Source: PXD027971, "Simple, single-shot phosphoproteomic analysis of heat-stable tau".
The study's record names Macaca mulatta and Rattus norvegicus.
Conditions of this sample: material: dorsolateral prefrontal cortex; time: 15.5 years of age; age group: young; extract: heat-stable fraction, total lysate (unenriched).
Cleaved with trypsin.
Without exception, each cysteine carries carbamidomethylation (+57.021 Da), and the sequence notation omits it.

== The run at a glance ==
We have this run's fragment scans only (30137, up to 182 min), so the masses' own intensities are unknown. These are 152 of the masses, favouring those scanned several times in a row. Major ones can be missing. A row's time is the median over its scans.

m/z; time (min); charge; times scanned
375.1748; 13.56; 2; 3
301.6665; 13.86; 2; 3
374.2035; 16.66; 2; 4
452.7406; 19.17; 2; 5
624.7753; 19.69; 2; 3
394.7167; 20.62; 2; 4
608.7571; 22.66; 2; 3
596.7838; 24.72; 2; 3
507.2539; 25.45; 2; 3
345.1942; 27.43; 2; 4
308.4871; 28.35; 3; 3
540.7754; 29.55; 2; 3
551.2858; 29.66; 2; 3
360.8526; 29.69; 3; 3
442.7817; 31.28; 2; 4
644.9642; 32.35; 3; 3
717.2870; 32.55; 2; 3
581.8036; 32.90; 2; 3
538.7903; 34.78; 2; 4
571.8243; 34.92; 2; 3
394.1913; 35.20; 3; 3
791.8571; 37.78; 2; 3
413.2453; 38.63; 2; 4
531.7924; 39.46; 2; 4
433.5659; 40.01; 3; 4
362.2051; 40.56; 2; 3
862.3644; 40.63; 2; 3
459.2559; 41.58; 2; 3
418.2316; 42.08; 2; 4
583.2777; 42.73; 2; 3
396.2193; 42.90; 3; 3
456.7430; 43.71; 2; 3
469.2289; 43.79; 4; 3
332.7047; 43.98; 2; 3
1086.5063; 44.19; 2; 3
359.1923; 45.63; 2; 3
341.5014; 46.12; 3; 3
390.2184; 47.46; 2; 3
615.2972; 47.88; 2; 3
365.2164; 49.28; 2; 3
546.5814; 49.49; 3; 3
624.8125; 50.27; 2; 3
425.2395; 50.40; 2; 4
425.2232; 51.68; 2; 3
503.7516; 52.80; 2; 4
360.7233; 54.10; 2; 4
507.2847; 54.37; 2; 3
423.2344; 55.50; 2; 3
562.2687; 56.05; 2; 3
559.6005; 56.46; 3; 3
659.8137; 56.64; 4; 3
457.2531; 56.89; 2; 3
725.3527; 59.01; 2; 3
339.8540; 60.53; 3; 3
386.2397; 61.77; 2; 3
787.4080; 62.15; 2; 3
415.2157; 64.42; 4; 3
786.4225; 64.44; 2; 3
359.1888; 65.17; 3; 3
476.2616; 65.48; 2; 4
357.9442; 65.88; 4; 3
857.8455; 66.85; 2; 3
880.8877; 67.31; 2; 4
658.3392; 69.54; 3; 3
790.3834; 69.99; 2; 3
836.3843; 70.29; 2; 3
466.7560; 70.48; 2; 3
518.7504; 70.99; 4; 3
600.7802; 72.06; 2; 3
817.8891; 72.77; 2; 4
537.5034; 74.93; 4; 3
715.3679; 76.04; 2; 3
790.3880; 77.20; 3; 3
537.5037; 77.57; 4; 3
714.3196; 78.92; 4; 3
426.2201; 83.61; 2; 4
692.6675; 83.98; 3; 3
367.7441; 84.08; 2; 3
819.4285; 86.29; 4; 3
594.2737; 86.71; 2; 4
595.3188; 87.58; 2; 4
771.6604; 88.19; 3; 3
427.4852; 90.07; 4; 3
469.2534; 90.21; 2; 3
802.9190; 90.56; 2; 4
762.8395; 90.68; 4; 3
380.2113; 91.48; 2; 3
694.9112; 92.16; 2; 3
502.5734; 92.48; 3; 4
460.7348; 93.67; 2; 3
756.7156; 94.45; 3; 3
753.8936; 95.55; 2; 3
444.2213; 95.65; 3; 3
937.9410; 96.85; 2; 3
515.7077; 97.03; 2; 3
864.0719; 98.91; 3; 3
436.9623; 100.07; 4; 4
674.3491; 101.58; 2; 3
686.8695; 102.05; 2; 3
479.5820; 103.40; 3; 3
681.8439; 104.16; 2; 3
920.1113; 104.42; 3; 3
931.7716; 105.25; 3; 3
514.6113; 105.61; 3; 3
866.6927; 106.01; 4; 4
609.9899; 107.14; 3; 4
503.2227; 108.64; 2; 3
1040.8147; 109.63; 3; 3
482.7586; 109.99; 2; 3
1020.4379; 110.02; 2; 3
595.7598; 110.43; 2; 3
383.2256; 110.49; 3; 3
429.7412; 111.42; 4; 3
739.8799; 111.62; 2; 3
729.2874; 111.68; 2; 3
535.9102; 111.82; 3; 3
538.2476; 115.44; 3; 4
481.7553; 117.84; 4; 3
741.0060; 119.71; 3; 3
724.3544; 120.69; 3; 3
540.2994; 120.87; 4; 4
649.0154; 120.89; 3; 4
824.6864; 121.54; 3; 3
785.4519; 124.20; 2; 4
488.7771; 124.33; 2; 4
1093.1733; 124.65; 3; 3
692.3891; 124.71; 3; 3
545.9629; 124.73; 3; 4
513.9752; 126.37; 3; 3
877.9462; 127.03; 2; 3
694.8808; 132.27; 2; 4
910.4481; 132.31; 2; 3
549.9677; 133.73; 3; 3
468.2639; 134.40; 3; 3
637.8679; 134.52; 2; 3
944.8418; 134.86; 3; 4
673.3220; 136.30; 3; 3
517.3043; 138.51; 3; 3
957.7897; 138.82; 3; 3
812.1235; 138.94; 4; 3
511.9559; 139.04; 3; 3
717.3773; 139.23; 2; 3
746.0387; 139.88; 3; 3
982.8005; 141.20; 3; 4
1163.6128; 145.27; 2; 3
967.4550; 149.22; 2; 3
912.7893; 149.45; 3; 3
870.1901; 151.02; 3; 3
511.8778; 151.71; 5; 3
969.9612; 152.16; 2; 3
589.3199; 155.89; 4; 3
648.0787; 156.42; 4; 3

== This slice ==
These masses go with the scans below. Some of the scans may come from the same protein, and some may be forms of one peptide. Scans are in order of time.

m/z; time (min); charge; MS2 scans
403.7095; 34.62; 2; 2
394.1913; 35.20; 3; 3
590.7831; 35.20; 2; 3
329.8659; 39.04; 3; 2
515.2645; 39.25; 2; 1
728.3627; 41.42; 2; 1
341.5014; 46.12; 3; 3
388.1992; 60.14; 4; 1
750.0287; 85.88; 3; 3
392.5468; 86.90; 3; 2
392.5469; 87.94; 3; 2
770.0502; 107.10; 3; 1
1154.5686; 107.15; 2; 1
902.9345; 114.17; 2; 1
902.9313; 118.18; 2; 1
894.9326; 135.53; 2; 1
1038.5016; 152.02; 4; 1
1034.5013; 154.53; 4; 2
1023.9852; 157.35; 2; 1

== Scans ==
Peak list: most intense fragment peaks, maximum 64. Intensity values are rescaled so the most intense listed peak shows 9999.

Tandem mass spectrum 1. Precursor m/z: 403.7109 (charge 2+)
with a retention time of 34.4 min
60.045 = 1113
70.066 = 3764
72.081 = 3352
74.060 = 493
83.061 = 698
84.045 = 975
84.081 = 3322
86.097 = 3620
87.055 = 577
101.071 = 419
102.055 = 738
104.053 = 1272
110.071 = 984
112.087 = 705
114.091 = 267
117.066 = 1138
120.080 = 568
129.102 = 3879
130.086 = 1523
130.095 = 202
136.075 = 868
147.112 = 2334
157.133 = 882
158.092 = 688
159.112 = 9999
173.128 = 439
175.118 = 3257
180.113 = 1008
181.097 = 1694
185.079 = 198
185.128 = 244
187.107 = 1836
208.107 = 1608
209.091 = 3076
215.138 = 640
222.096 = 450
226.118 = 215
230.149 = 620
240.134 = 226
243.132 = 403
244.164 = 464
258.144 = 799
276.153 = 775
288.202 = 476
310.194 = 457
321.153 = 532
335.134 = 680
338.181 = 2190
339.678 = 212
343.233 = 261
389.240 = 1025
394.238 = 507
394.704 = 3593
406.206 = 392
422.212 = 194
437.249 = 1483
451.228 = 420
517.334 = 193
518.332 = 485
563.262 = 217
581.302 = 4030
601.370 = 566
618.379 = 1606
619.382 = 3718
Peptide matches:
* QPGSVYR: almost certain, 99%
Protein: Histidine-rich glycoprotein (EGK_11809, G7MJ28)
Annotated peaks: 581.302 [y5] | 70.066 [imm P] | 394.704 [precursor-18(2+)] | 72.081 [imm V] | 175.118 [y1] | 209.091 [b2-17] | 338.181 [y2] | 208.107 [b2-18] | 437.249 [y3] | 60.045 [imm S] | 84.045 [imm Q-17] | 136.075 [imm Y] | 112.087 [imm R-17] | 158.092 [y1-17] | 321.153 [y2-17] | 451.228 [b5-18] | 101.071 [a1] | 226.118 [b2] | 339.678 [y6(2+)]

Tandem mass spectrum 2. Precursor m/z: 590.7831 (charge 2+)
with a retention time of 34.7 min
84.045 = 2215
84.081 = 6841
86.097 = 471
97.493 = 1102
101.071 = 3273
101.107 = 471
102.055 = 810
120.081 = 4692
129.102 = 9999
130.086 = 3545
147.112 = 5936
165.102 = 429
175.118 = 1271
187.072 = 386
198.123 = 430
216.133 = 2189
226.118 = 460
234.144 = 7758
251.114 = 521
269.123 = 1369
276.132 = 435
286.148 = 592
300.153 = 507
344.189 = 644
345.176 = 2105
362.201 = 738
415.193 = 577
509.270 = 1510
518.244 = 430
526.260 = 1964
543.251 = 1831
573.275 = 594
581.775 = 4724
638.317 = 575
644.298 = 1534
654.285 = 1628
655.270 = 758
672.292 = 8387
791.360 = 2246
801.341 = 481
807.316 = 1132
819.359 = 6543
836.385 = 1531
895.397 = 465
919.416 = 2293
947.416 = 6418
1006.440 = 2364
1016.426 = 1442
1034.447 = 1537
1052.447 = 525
Peptide matches:
* EREQEFQSK: almost certain, 99%
Protein: V-type proton ATPase subunit G 2 (ATP6V1G2, Q5TM18)
Annotated peaks: 129.102 [y1-18] | 672.292 [b5] | 234.144 [y2] | 84.081 [imm K-17] | 819.359 [b6] | 947.416 [b7] | 147.112 [y1] | 581.775 [precursor-18(2+)] | 120.081 [imm F] | 130.086 [y1-17] | 101.071 [imm Q] | 791.360 [a6] | 84.045 [imm E-18] | 216.133 [y2-18] | 345.176 [y3-17] | 526.260 [y8(2+)] | 543.251 [b4] | 654.285 [b5-18] | 1034.447 [b8] | 644.298 [a5] | 509.270 [y4] | 269.123 [b2-17] | 102.055 [a1] | 655.270 [b5-17] | 362.201 [y3] | 344.189 [y3-18] | 286.148 [b2] | 415.193 [b3] | 638.317 [y5] | 801.341 [b6-18] | 101.107 [imm K] | 276.132 [int. FQ]

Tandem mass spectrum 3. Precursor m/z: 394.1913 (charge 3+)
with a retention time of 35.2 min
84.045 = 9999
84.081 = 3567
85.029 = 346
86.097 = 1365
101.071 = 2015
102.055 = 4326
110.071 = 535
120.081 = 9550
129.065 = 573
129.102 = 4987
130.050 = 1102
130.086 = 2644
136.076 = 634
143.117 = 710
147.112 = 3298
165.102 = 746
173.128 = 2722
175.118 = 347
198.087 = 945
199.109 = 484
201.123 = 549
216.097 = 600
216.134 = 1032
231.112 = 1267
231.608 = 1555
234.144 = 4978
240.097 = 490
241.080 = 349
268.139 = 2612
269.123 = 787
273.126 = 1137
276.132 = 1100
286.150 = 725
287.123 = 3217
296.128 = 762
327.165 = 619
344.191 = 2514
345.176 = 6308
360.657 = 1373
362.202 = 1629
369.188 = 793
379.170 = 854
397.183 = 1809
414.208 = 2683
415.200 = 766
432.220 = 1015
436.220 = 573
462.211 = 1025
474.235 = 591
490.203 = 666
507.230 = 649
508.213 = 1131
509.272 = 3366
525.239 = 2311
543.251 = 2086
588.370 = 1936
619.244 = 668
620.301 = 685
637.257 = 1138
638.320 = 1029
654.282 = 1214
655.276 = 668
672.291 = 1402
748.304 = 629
The same neutral mass as scan 2, at another charge. The peaks in common include that scan's b2, b4, b5, y1, y2, y3 and y4.
Peptide matches:
* EREQEFQSK: almost certain, 99%
Protein: V-type proton ATPase subunit G 2 (ATP6V1G2, Q5TM18)
Annotated peaks: 84.045 [imm E-18] | 120.081 [imm F] | 345.176 [y3-17] | 129.102 [y1-18] | 234.144 [y2] | 102.055 [a1] | 84.081 [imm K-17] | 509.272 [y4] | 147.112 [y1] | 414.208 [int. REQ] | 130.086 [y1-17] | 268.139 [b2-18] | 344.191 [y3-18] | 525.239 [b4-18] | 543.251 [b4] | 101.071 [imm Q] | 397.183 [b3-18] | 362.202 [y3] | 672.291 [b5] | 654.282 [b5-18] | 276.132 [int. FQ] | 216.134 [y2-18] | 198.087 [int. QS-18] | 269.123 [b2-17] | 286.150 [b2] | 620.301 [y5-18] | 216.097 [int. QS]

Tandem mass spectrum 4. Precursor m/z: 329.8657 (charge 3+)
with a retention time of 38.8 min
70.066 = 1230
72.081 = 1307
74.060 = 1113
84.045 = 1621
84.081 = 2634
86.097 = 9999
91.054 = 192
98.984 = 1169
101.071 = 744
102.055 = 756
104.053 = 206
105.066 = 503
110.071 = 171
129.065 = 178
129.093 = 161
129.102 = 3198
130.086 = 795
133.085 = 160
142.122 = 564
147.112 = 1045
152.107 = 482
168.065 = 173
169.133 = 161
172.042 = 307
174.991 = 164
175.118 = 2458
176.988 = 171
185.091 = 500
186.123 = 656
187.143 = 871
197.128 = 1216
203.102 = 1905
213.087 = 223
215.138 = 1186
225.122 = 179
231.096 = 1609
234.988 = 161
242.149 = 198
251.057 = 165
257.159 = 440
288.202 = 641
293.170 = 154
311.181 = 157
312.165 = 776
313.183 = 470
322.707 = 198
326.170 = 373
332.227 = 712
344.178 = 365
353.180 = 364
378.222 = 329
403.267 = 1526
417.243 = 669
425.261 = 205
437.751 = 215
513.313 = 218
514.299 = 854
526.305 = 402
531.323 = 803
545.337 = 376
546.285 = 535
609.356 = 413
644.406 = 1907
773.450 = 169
Peptide matches:
* LTELQAGKK: almost certain, 99%
Protein: Glucosidase 2 subunit beta (PRKCSH, F7C6C6)
Annotated peaks: 86.097 [imm L/I] | 129.102 [y1-18] | 84.081 [imm K-17] | 644.406 [y6] | 203.102 [int. TE-28] | 84.045 [imm E-18] | 231.096 [int. TE] | 403.267 [y4] | 197.128 [b2-18] | 215.138 [b2] | 74.060 [y1(2+)] | 147.112 [y1] | 187.143 [a2] | 514.299 [y5-17] | 531.323 [y5] | 130.086 [y1-17] | 102.055 [imm E] | 101.071 [imm Q] | 332.227 [y3] | 186.123 [int. GK] | 313.183 [int. LQA] | 257.159 [int. AGK] | 326.170 [b3-18] | 344.178 [b3] | 378.222 [y7-18(2+)] | 213.087 [int. TE-18] | 437.751 [y8(2+)] | 242.149 [int. LQ] | 322.707 [y6(2+)] | 129.065 [int. AG] | 773.450 [y7]

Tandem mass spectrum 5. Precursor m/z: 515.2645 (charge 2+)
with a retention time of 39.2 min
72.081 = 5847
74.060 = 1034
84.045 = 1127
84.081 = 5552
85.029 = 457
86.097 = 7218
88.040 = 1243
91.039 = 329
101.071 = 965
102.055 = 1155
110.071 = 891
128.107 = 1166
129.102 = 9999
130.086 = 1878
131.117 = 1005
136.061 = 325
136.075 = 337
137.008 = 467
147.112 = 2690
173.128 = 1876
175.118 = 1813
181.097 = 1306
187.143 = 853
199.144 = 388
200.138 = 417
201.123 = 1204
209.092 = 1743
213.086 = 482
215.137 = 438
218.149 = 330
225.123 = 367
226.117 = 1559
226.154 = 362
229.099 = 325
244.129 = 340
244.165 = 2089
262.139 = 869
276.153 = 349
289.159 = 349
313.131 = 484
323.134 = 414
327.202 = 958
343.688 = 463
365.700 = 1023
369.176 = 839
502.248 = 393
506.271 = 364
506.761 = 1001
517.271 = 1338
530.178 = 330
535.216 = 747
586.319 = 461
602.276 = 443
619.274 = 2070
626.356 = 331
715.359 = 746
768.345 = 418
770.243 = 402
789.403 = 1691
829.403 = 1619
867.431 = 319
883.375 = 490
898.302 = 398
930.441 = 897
Peptide matches:
* VTNEDNLPK: almost certain, 99%
Protein: Cortactin-binding protein 2 (CTTNBP2, A0A1D5RIS6)
Annotated peaks: 129.102 [y1-18] | 86.097 [imm L/I] | 72.081 [imm V] | 84.081 [imm K-17] | 147.112 [y1] | 244.165 [y2] | 130.086 [y1-17] | 173.128 [a2] | 829.403 [y7] | 88.040 [imm D] | 201.123 [b2] | 102.055 [imm E] | 84.045 [imm E-18] | 74.060 [imm T] | 715.359 [y6] | 586.319 [y5] | 768.345 [b7-18] | 226.154 [y2-18]

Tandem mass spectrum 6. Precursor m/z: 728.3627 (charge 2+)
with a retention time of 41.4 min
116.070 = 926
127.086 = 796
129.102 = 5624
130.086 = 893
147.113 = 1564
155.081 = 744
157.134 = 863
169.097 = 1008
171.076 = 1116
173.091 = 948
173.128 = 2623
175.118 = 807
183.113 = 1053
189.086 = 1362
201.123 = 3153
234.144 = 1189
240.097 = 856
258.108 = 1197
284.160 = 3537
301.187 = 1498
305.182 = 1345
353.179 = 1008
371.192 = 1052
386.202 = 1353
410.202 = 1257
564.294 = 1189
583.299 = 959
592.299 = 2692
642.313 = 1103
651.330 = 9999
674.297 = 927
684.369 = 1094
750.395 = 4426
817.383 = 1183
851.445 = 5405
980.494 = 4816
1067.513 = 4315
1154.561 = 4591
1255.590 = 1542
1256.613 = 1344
Peptide matches:
* LSTSSETVSSTAASK: almost certain, 99%
Protein: Neuronal tyrosine-phosphorylated phosphoinositide-3-kinase adaptor 2 (NYAP2, A0A1D5QY88)
Annotated peaks: 651.330 [y7] | 129.102 [y1-18] | 851.445 [y9] | 980.494 [y10] | 1154.561 [y12] | 750.395 [y8] | 1067.513 [y11] | 284.160 [b3-18] | 201.123 [b2] | 173.128 [a2] | 147.113 [y1] | 1255.590 [y13] | 189.086 [int. ST] | 305.182 [y3] | 234.144 [y2] | 564.294 [y6] | 171.076 [int. ST-18] | 183.113 [b2-18] | 371.192 [b4-18] | 173.091 [int. TA] | 130.086 [y1-17] | 155.081 [int. TA-18]

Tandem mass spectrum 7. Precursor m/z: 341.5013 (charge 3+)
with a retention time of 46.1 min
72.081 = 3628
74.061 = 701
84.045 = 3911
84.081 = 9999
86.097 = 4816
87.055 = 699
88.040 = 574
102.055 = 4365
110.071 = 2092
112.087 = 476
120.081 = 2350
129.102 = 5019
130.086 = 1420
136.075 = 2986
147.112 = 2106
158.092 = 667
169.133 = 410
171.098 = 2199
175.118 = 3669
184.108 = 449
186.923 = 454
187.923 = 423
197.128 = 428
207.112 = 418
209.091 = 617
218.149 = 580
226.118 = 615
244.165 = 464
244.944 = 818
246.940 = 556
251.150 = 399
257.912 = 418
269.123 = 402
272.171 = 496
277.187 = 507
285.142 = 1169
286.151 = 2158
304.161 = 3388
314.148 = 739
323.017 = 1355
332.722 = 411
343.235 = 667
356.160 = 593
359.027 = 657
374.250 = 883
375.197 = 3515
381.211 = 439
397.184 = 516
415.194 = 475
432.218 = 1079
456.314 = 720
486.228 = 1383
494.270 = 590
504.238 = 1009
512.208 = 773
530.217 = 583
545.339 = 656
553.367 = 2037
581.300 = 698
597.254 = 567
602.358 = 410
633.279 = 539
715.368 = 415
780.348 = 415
Peptide matches:
* NKFEEAER: almost certain, 99%
Protein: Glucosidase 2 subunit beta (PRKCSH, F7C6C6)
Annotated peaks: 84.081 [imm K-17] | 102.055 [imm E] | 84.045 [imm E-18] | 175.118 [y1] | 375.197 [y3] | 304.161 [y2] | 120.081 [imm F] | 286.151 [y2-18] | 486.228 [y4-18] | 504.238 [y4] | 87.055 [a1] | 158.092 [y1-17] | 226.118 [b2-17] | 633.279 [y5] | 112.087 [imm R-17] | 780.348 [y6]

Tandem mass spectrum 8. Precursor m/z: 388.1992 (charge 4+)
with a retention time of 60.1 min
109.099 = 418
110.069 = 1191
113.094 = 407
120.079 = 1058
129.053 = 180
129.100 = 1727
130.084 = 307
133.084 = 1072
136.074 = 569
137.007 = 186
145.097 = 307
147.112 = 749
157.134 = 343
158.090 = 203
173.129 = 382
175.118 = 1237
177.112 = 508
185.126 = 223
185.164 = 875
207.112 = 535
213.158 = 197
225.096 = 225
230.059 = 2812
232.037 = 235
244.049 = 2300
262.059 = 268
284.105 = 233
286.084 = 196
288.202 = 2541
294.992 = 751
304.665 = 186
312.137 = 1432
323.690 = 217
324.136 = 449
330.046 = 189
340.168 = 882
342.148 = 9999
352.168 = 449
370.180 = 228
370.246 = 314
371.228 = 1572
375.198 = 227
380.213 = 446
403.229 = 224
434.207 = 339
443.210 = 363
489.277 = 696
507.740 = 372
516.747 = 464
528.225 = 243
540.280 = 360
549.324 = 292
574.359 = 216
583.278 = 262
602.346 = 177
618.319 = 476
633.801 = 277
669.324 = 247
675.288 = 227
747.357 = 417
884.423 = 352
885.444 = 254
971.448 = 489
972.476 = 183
Peptide matches:
* VIATGHSHESQDLR: almost certain, 99%
Protein: Histidine-rich glycoprotein (EGK_11809, G7MJ28)
Annotated peaks: 288.202 [y2] | 175.118 [y1] | 110.069 [imm H] | 185.164 [a2] | 971.448 [y8] | 618.319 [y5] | 747.357 [y6] | 884.423 [y7] | 434.207 [y7-17(2+)] | 633.801 [y11(2+)] | 583.278 [y10(2+)] | 669.324 [y12(2+)] | 370.180 [y9(3+)] | 403.229 [y3] | 158.090 [y1-17] | 213.158 [b2]

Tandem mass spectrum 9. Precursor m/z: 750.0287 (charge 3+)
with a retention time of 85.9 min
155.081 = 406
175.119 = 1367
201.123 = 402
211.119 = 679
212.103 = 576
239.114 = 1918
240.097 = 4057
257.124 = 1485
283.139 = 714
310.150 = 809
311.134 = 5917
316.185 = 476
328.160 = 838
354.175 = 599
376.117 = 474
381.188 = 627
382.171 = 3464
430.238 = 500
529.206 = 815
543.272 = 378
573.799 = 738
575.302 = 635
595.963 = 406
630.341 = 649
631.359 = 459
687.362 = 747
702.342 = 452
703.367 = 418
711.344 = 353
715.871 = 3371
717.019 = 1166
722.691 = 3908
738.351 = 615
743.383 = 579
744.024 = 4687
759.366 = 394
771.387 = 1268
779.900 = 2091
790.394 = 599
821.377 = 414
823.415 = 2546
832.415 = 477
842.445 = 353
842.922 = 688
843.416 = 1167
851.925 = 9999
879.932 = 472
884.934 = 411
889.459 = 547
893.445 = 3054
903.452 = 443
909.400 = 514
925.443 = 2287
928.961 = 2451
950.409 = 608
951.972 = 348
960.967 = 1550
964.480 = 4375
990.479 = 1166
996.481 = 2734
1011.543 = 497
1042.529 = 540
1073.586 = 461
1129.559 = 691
Peptide matches:
* QQAAM[Oxidation]GSQGNLSAEVEQATRR: almost certain, 99%
Protein: V-type proton ATPase subunit G 2 (ATP6V1G2, Q5TM18)
Annotated peaks: 851.925 [y16(2+)] | 311.134 [b3-17] | 744.024 [precursor-18(3+)] | 964.480 [y19-64(2+)] | 240.097 [b2-17] | 382.171 [b4-17] | 715.871 [y13(2+)] | 893.445 [y17-64(2+)] | 996.481 [y19(2+)] | 823.415 [y15(2+)] | 928.961 [y18-64(2+)] | 925.443 [y17(2+)] | 779.900 [y14(2+)] | 239.114 [b2-18] | 960.967 [y18(2+)] | 257.124 [b2] | 175.119 [y1] | 771.387 [y14-17(2+)] | 843.416 [y16-17(2+)] | 328.160 [b3] | 529.206 [b5-17] | 310.150 [b3-18] | 687.362 [y12(2+)] | 573.799 [y10(2+)] | 1129.559 [y10-17] | 842.922 [y16-18(2+)] | 630.341 [y11(2+)] | 381.188 [b4-18] | 743.383 [y6-17] | 1042.529 [y9-17] | 430.238 [y7(2+)] | 316.185 [y5(2+)] | 631.359 [y5] | 201.123 [int. LS] | 842.445 [y7-17]

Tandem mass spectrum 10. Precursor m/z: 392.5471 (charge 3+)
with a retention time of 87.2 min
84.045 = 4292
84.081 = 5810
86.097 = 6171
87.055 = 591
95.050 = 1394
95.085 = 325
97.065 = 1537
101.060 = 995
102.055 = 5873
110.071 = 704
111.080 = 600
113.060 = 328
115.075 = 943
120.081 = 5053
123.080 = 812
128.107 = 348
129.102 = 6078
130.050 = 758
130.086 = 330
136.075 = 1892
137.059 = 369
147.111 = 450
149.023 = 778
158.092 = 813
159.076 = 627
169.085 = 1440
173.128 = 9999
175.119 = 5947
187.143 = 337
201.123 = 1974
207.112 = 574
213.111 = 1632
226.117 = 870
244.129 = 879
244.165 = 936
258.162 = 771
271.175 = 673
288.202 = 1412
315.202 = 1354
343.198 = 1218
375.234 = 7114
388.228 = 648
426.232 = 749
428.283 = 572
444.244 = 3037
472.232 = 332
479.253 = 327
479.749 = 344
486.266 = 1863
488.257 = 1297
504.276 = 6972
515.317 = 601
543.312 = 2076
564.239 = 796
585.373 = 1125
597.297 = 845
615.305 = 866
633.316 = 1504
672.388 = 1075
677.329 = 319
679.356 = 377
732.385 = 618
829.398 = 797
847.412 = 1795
Peptide matches:
* SLKDVEESIR: almost certain, 99%
Protein: Glucosidase 2 subunit beta (PRKCSH, F7C6C6)
Annotated peaks: 173.128 [a2] | 375.234 [y3] | 504.276 [y4] | 86.097 [imm L/I] | 175.119 [y1] | 102.055 [imm E] | 84.081 [imm K-17] | 84.045 [imm E-18] | 444.244 [b4] | 543.312 [b5] | 201.123 [b2] | 486.266 [y4-18] | 847.412 [y7] | 633.316 [y5] | 288.202 [y2] | 488.257 [y8(2+)] | 343.198 [int. KDV] | 244.129 [y4-17(2+)] | 615.305 [y5-18] | 158.092 [y1-17] | 829.398 [y7-18] | 426.232 [b4-18] | 271.175 [y2-17] | 732.385 [y6] | 515.317 [a5] | 479.749 [y8-17(2+)] | 479.253 [y8-18(2+)]

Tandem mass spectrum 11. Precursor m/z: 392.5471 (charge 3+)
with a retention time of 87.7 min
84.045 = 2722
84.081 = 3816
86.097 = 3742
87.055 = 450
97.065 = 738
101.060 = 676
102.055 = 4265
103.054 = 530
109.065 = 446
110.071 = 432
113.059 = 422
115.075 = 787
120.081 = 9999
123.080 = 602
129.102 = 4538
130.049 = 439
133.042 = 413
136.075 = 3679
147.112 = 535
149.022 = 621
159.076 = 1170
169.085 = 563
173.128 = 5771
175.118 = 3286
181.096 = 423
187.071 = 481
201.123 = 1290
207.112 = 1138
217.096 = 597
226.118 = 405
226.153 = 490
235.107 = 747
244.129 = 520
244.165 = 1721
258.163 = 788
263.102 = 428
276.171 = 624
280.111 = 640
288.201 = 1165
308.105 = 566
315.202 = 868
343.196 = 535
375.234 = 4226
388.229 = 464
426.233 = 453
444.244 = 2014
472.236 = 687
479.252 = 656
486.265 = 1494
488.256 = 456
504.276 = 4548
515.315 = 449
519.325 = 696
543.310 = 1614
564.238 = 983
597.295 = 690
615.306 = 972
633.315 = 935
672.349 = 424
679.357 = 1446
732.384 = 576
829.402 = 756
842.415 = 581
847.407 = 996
The same precursor as scan 10. Shared peaks include that scan's y1, y2, y3, y4, y5, y6, y7 and y8(2+).
Peptide matches:
* SLKDVEESIR: almost certain, 99%
Protein: Glucosidase 2 subunit beta (PRKCSH, F7C6C6)
Annotated peaks: 173.128 [a2] | 504.276 [y4] | 102.055 [imm E] | 375.234 [y3] | 84.081 [imm K-17] | 86.097 [imm L/I] | 175.118 [y1] | 84.045 [imm E-18] | 444.244 [b4] | 543.310 [b5] | 486.265 [y4-18] | 201.123 [b2] | 288.201 [y2] | 847.407 [y7] | 615.306 [y5-18] | 633.315 [y5] | 829.402 [y7-18] | 472.236 [int. KDVE] | 479.252 [y8-18(2+)] | 732.384 [y6] | 343.196 [int. KDV] | 244.129 [y4-17(2+)] | 488.256 [y8(2+)] | 426.233 [b4-18] | 515.315 [a5] | 672.349 [b6]

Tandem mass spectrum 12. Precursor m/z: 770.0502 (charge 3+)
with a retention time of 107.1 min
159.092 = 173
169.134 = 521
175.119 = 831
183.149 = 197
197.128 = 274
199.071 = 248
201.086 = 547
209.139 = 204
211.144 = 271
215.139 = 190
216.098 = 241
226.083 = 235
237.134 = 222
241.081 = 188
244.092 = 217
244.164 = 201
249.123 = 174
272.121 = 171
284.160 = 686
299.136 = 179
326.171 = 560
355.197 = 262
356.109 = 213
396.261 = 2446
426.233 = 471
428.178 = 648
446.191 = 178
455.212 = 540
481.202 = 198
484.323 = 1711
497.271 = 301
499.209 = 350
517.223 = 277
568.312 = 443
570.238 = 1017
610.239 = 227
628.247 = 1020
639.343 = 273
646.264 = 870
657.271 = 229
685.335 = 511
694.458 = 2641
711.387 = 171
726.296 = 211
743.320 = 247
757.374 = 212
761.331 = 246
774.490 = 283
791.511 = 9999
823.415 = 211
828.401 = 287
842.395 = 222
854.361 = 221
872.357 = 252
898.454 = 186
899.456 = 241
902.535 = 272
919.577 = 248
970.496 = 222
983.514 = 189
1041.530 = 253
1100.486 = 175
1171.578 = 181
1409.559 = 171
Peptide matches:
* SGTAEAEPVEEDSSQPPLPLVR: almost certain, 98%
Protein: TP53-binding protein 1 (TP53BP1, H9EW55)
Annotated peaks: 791.511 [y7] | 694.458 [y6] | 396.261 [y7(2+)] | 484.323 [y4] | 628.247 [b7-18] | 570.238 [int. PVEED] | 646.264 [b7] | 175.119 [y1] | 428.178 [b5-18] | 326.171 [int. EPV] | 201.086 [int. AE] | 455.212 [int. EPVE] | 169.134 [int. PV-28] | 499.209 [b6-18] | 774.490 [y7-17] | 517.223 [b6] | 197.128 [int. PV] | 902.535 [y8-17] | 211.144 [int. PL] | 919.577 [y8] | 743.320 [b8] | 216.098 [int. SQ] | 657.271 [int. PVEEDS] | 842.395 [b9] | 823.415 [y15-17(2+)] | 183.149 [int. PL-28] | 299.136 [b4-18] | 446.191 [b5] | 1100.486 [b11]

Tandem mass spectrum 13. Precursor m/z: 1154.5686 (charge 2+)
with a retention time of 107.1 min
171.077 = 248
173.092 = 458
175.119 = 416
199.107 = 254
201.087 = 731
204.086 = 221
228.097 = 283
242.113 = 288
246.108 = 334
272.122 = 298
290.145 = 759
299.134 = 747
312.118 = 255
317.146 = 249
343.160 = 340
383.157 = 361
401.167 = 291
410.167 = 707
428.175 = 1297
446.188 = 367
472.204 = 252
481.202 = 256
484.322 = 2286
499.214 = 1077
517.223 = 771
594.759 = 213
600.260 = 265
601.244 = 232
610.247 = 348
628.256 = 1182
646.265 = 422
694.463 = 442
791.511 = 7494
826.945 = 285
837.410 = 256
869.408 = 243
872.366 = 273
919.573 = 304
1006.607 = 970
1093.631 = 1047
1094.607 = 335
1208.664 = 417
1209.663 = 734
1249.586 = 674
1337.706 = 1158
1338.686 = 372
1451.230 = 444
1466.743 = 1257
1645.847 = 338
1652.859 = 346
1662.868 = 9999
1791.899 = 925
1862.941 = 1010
Same neutral mass as scan 12, in a different charge state and at about the same time. Recurring here: that scan's b5, b6, b7, y1, y4, y6, y7 and y8.
Peptide matches:
* SGTAEAEPVEEDSSQPPLPLVR: almost certain, 99%
Protein: TP53-binding protein 1 (TP53BP1, H9EW55)
Annotated peaks: 1662.868 [y15] | 791.511 [y7] | 484.322 [y4] | 428.175 [b5-18] | 1466.743 [y13] | 628.256 [b7-18] | 1337.706 [y12] | 499.214 [b6-18] | 1093.631 [y10] | 1862.941 [y17] | 1006.607 [y9] | 1791.899 [y16] | 517.223 [b6] | 299.134 [b4-18] | 201.087 [int. AE] | 173.092 [int. TA] | 694.463 [y6] | 646.265 [b7] | 1208.664 [y11] | 175.119 [y1] | 446.188 [b5] | 1645.847 [y15-17] | 246.108 [b3] | 919.573 [y8] | 272.122 [int. AEA] | 401.167 [int. AEAE] | 228.097 [b3-18] | 317.146 [b4]

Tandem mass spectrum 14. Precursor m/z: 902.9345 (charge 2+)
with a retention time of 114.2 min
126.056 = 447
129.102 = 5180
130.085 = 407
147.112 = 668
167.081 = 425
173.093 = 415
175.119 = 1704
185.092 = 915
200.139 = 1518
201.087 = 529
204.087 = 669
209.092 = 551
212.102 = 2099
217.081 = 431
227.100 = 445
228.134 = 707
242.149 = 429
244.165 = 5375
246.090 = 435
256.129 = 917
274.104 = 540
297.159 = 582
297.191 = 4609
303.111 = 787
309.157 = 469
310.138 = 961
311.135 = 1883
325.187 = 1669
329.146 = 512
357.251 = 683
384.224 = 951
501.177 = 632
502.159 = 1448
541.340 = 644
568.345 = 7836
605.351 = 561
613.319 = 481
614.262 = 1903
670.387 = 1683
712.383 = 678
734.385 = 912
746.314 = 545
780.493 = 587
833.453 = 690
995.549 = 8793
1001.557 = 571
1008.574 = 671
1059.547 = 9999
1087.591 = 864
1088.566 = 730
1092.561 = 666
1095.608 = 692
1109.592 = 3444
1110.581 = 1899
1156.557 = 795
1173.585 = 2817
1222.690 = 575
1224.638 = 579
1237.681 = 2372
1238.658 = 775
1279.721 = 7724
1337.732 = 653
Peptide matches:
* ESGMNLNPEVEGM[Oxidation]LIR: almost certain, 99%
Protein: Ribosome-recycling factor, mitochondrial (MRRF, F6S9C1)
Annotated peaks: 1059.547 [y9] | 995.549 [y9-64] | 1109.592 [y10-64] | 1173.585 [y10] | 614.262 [b6-18] | 175.119 [y1] | 670.387 [y6-64] | 325.187 [int. LNP] | 502.159 [b5-17] | 734.385 [y6] | 1156.557 [y10-17] | 303.111 [int. GMN] | 833.453 [y7] | 501.177 [b5-18] | 746.314 [b7] | 274.104 [b3] | 217.081 [b2]

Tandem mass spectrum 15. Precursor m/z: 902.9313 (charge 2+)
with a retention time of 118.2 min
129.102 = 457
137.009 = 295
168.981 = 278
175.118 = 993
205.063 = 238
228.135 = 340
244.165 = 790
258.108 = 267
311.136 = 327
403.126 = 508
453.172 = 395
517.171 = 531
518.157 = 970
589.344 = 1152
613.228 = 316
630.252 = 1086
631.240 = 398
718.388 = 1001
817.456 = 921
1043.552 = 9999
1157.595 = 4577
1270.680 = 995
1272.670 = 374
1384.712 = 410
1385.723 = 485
Peptide matches:
* ESGM[Oxidation]NLNPEVEGMLIR: almost certain, 99%
Protein: Ribosome-recycling factor, mitochondrial (MRRF, F6S9C1)
Annotated peaks: 1043.552 [y9] | 1157.595 [y10] | 589.344 [y5] | 630.252 [b6-18] | 718.388 [y6] | 1270.680 [y11] | 175.118 [y1] | 518.157 [b5-17] | 817.456 [y7] | 517.171 [b5-18] | 403.126 [b4-18] | 1385.723 [y12 isotope] | 1384.712 [y12] | 631.240 [b6-17] | 228.135 [int. NL] | 205.063 [int. GM[Oxidation]]

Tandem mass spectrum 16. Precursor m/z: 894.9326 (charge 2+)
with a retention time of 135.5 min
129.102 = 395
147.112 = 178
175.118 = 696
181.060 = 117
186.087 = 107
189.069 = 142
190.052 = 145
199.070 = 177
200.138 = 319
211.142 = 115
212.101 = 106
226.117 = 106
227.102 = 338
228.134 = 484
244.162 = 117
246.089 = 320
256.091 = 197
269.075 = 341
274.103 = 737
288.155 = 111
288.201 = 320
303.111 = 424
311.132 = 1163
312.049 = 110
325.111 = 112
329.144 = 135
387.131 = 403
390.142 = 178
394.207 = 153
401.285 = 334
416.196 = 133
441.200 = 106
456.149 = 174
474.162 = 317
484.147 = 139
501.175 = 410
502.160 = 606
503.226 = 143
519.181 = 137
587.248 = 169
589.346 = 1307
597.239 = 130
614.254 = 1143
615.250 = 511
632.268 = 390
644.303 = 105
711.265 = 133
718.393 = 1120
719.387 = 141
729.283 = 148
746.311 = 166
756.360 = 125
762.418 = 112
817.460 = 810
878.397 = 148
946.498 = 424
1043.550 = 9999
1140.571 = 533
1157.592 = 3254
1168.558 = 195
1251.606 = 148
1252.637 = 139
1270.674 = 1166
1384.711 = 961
Against scan 15, the neutral mass is about 16.00 Da lighter. Recurring here: scan 15's y1, y5, y6, y7, y9, y10, y11 and y12.
Peptide matches:
* ESGMNLNPEVEGMLIR: almost certain, 99%
Protein: Ribosome-recycling factor, mitochondrial (MRRF, F6S9C1)
Annotated peaks: 1043.550 [y9] | 1157.592 [y10] | 589.346 [y5] | 1270.674 [y11] | 614.254 [b6-18] | 718.393 [y6] | 1384.711 [y12] | 817.460 [y7] | 274.103 [b3] | 175.118 [y1] | 502.160 [b5-17] | 1140.571 [y10-17] | 228.134 [int. NL] | 303.111 [int. GMN] | 946.498 [y8] | 501.175 [b5-18] | 387.131 [b4-18] | 632.268 [b6] | 227.102 [int. PE] | 401.285 [y3] | 288.201 [y2] | 246.089 [int. MN] | 200.138 [int. NL-28] | 256.091 [b3-18] | 390.142 [int. SGMN] | 199.070 [b2-18] | 746.311 [b7] | 729.283 [b7-17] | 189.069 [int. GM] | 519.181 [b5] | 416.196 [int. GMNL] | 212.101 [int. NP]

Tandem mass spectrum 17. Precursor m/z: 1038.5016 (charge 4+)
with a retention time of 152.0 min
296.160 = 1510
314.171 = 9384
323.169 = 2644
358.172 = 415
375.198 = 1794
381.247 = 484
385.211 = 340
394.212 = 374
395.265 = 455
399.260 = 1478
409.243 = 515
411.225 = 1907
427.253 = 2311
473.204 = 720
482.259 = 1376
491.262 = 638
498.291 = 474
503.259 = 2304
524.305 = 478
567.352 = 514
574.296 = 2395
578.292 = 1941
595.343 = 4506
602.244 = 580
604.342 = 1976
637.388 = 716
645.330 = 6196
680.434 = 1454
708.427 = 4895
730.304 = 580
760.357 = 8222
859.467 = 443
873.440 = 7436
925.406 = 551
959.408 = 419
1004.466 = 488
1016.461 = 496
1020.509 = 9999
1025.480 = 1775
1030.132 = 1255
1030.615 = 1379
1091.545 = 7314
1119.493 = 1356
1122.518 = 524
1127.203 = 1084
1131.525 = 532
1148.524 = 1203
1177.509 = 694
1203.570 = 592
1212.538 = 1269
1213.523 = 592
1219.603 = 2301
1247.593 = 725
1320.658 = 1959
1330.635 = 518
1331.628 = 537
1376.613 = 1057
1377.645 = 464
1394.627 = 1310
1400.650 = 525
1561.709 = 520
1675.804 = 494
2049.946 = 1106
Peptide matches:
* EALLPLAPPQPASPAEEDKM[Oxidation]PPYDEQTQAFIDAAQEAR: highly likely, 90%
Protein: Glucosidase 2 subunit beta (PRKCSH, F7C6C6)
Annotated peaks: 1020.509 [y9] | 314.171 [b3] | 760.357 [y7] | 873.440 [y8] | 1091.545 [y10] | 645.330 [y6] | 708.427 [b7] | 323.169 [y6(2+)] | 574.296 [y5] | 427.253 [b4] | 503.259 [y4] | 1219.603 [y11] | 604.342 [int. PLAPPQ] | 1320.658 [y12] | 578.292 [int. PPQPAS] | 375.198 [y3] | 1025.480 [y18(2+)] | 296.160 [b3-18] | 399.260 [a4] | 680.434 [a7] | 1148.524 [y31(3+)] | 2049.946 [y18] | 1376.613 [y24-17(2+)] | 473.204 [int. PPYD] | 637.388 [b6] | 491.262 [int. PPQPA] | 602.244 [int. PPYDE] | 730.304 [int. PPYDEQ] | 409.243 [b4-18] | 524.305 [b5] | 395.265 [int. ALLP] | 358.172 [y3-17]

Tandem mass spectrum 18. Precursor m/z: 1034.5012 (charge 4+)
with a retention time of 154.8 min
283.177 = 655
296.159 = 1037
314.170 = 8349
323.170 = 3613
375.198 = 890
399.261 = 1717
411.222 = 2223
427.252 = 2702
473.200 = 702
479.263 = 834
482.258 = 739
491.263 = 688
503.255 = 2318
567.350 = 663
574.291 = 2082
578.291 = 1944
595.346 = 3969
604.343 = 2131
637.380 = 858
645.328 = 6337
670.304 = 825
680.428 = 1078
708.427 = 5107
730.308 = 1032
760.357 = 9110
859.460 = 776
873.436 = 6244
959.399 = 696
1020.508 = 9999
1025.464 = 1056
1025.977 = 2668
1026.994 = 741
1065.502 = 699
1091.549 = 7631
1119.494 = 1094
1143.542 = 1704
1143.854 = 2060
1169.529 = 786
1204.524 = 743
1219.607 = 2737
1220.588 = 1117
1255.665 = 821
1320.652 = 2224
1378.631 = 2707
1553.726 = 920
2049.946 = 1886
Compared with scan 17, the neutral mass is about 16.00 Da lighter. Shared peaks include scan 17's y7, y8, y9, y10, y11, y12, y18 and y18(2+).
Peptide matches:
* EALLPLAPPQPASPAEEDKMPPYDEQTQAFIDAAQEAR: highly likely, 90%
Protein: Glucosidase 2 subunit beta (PRKCSH, F7C6C6)
Annotated peaks: 1020.508 [y9] | 760.357 [y7] | 314.170 [b3] | 1091.549 [y10] | 645.328 [y6] | 873.436 [y8] | 708.427 [b7] | 323.170 [y6(2+)] | 1219.607 [y11] | 427.252 [b4] | 503.255 [y4] | 1320.652 [y12] | 604.343 [int. PLAPPQ] | 574.291 [y5] | 578.291 [int. PPQPAS] | 2049.946 [y18] | 399.261 [a4] | 680.428 [a7] | 1025.464 [y18(2+)] | 296.159 [b3-18] | 375.198 [y3] | 670.304 [int. PAEEDK] | 473.200 [int. PPYD] | 491.263 [int. PPQPA]

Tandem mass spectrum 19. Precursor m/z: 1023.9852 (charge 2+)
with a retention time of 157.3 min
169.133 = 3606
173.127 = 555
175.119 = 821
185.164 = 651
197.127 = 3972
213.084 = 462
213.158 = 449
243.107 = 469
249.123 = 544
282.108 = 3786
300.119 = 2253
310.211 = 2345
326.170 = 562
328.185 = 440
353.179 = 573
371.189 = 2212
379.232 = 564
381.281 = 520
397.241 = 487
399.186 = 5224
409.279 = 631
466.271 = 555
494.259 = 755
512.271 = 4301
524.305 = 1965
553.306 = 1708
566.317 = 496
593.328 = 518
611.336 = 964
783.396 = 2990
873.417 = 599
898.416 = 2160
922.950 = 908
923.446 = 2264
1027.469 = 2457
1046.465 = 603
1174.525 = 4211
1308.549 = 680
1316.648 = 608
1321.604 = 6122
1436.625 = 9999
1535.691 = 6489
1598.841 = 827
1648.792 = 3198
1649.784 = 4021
Peptide matches:
* DSPVLVDFFEDTESYRK: almost certain, 99%
Protein: Histidine-rich glycoprotein (EGK_11809, G7MJ28)
Annotated peaks: 1436.625 [y11] | 1535.691 [y12] | 1321.604 [y10] | 399.186 [b4] | 512.271 [b5] | 1174.525 [y9] | 1649.784 [y13 isotope] | 197.127 [int. PV] | 282.108 [b3-18] | 169.133 [int. PV-28] | 1648.792 [y13] | 783.396 [y6] | 1027.469 [y8] | 310.211 [int. PVL] | 300.119 [b3] | 371.189 [a4] | 898.416 [y7] | 524.305 [int. PVLVD] | 553.306 [y4] | 611.336 [b6] | 922.950 [y15(2+)] | 494.259 [b5-18] | 185.164 [int. VL-28] | 409.279 [int. PVLV] | 873.417 [b8] | 466.271 [y3] | 593.328 [b6-18] | 397.241 [int. SPVL] | 213.158 [int. VL] | 328.185 [int. LVD]

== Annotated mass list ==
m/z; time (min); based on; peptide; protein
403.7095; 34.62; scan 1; QPGSVYR; Histidine-rich glycoprotein (G7MJ28)
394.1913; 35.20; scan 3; EREQEFQSK; ATP6V1G2
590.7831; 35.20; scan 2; EREQEFQSK; ATP6V1G2
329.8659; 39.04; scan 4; LTELQAGKK; PRKCSH
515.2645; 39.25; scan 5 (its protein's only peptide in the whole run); VTNEDNLPK; CTTNBP2 (rests on one peptide)
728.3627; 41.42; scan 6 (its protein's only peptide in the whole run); LSTSSETVSSTAASK; NYAP2 (rests on one peptide)
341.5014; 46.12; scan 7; NKFEEAER; PRKCSH
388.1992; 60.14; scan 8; VIATGHSHESQDLR; Histidine-rich glycoprotein (G7MJ28)
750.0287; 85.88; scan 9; QQAAM[Oxidation]GSQGNLSAEVEQATRR; ATP6V1G2
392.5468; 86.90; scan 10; SLKDVEESIR; PRKCSH
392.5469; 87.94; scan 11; SLKDVEESIR; PRKCSH
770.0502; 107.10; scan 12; SGTAEAEPVEEDSSQPPLPLVR; TP53BP1
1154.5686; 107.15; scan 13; SGTAEAEPVEEDSSQPPLPLVR; TP53BP1
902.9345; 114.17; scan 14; ESGMNLNPEVEGM[Oxidation]LIR; MRRF
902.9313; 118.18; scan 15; ESGM[Oxidation]NLNPEVEGMLIR; MRRF
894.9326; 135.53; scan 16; ESGMNLNPEVEGMLIR; MRRF
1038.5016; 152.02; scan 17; EALLPLAPPQPASPAEEDKM[Oxidation]PPYDEQTQAFIDAAQEAR; PRKCSH
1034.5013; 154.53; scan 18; EALLPLAPPQPASPAEEDKMPPYDEQTQAFIDAAQEAR; PRKCSH
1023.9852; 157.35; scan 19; DSPVLVDFFEDTESYRK; Histidine-rich glycoprotein (G7MJ28)

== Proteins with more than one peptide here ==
- Scans 1, 8 and 19: 3 peptides of Histidine-rich glycoprotein (EGK_11809, G7MJ28). These scans cover residues 107-120, 140-156 and 449-455 of its 520 residues.
- Scans 2, 3 and 9: 2 peptides of V-type proton ATPase subunit G 2 (ATP6V1G2, Q5TM18). These scans cover residues 50-79 of its 118 residues.
- Scans 4, 7, 10, 11, 17 and 18: 4 peptides of Glucosidase 2 subunit beta (PRKCSH, F7C6C6). These scans cover residues 159-167 and 343-398 of its 534 residues.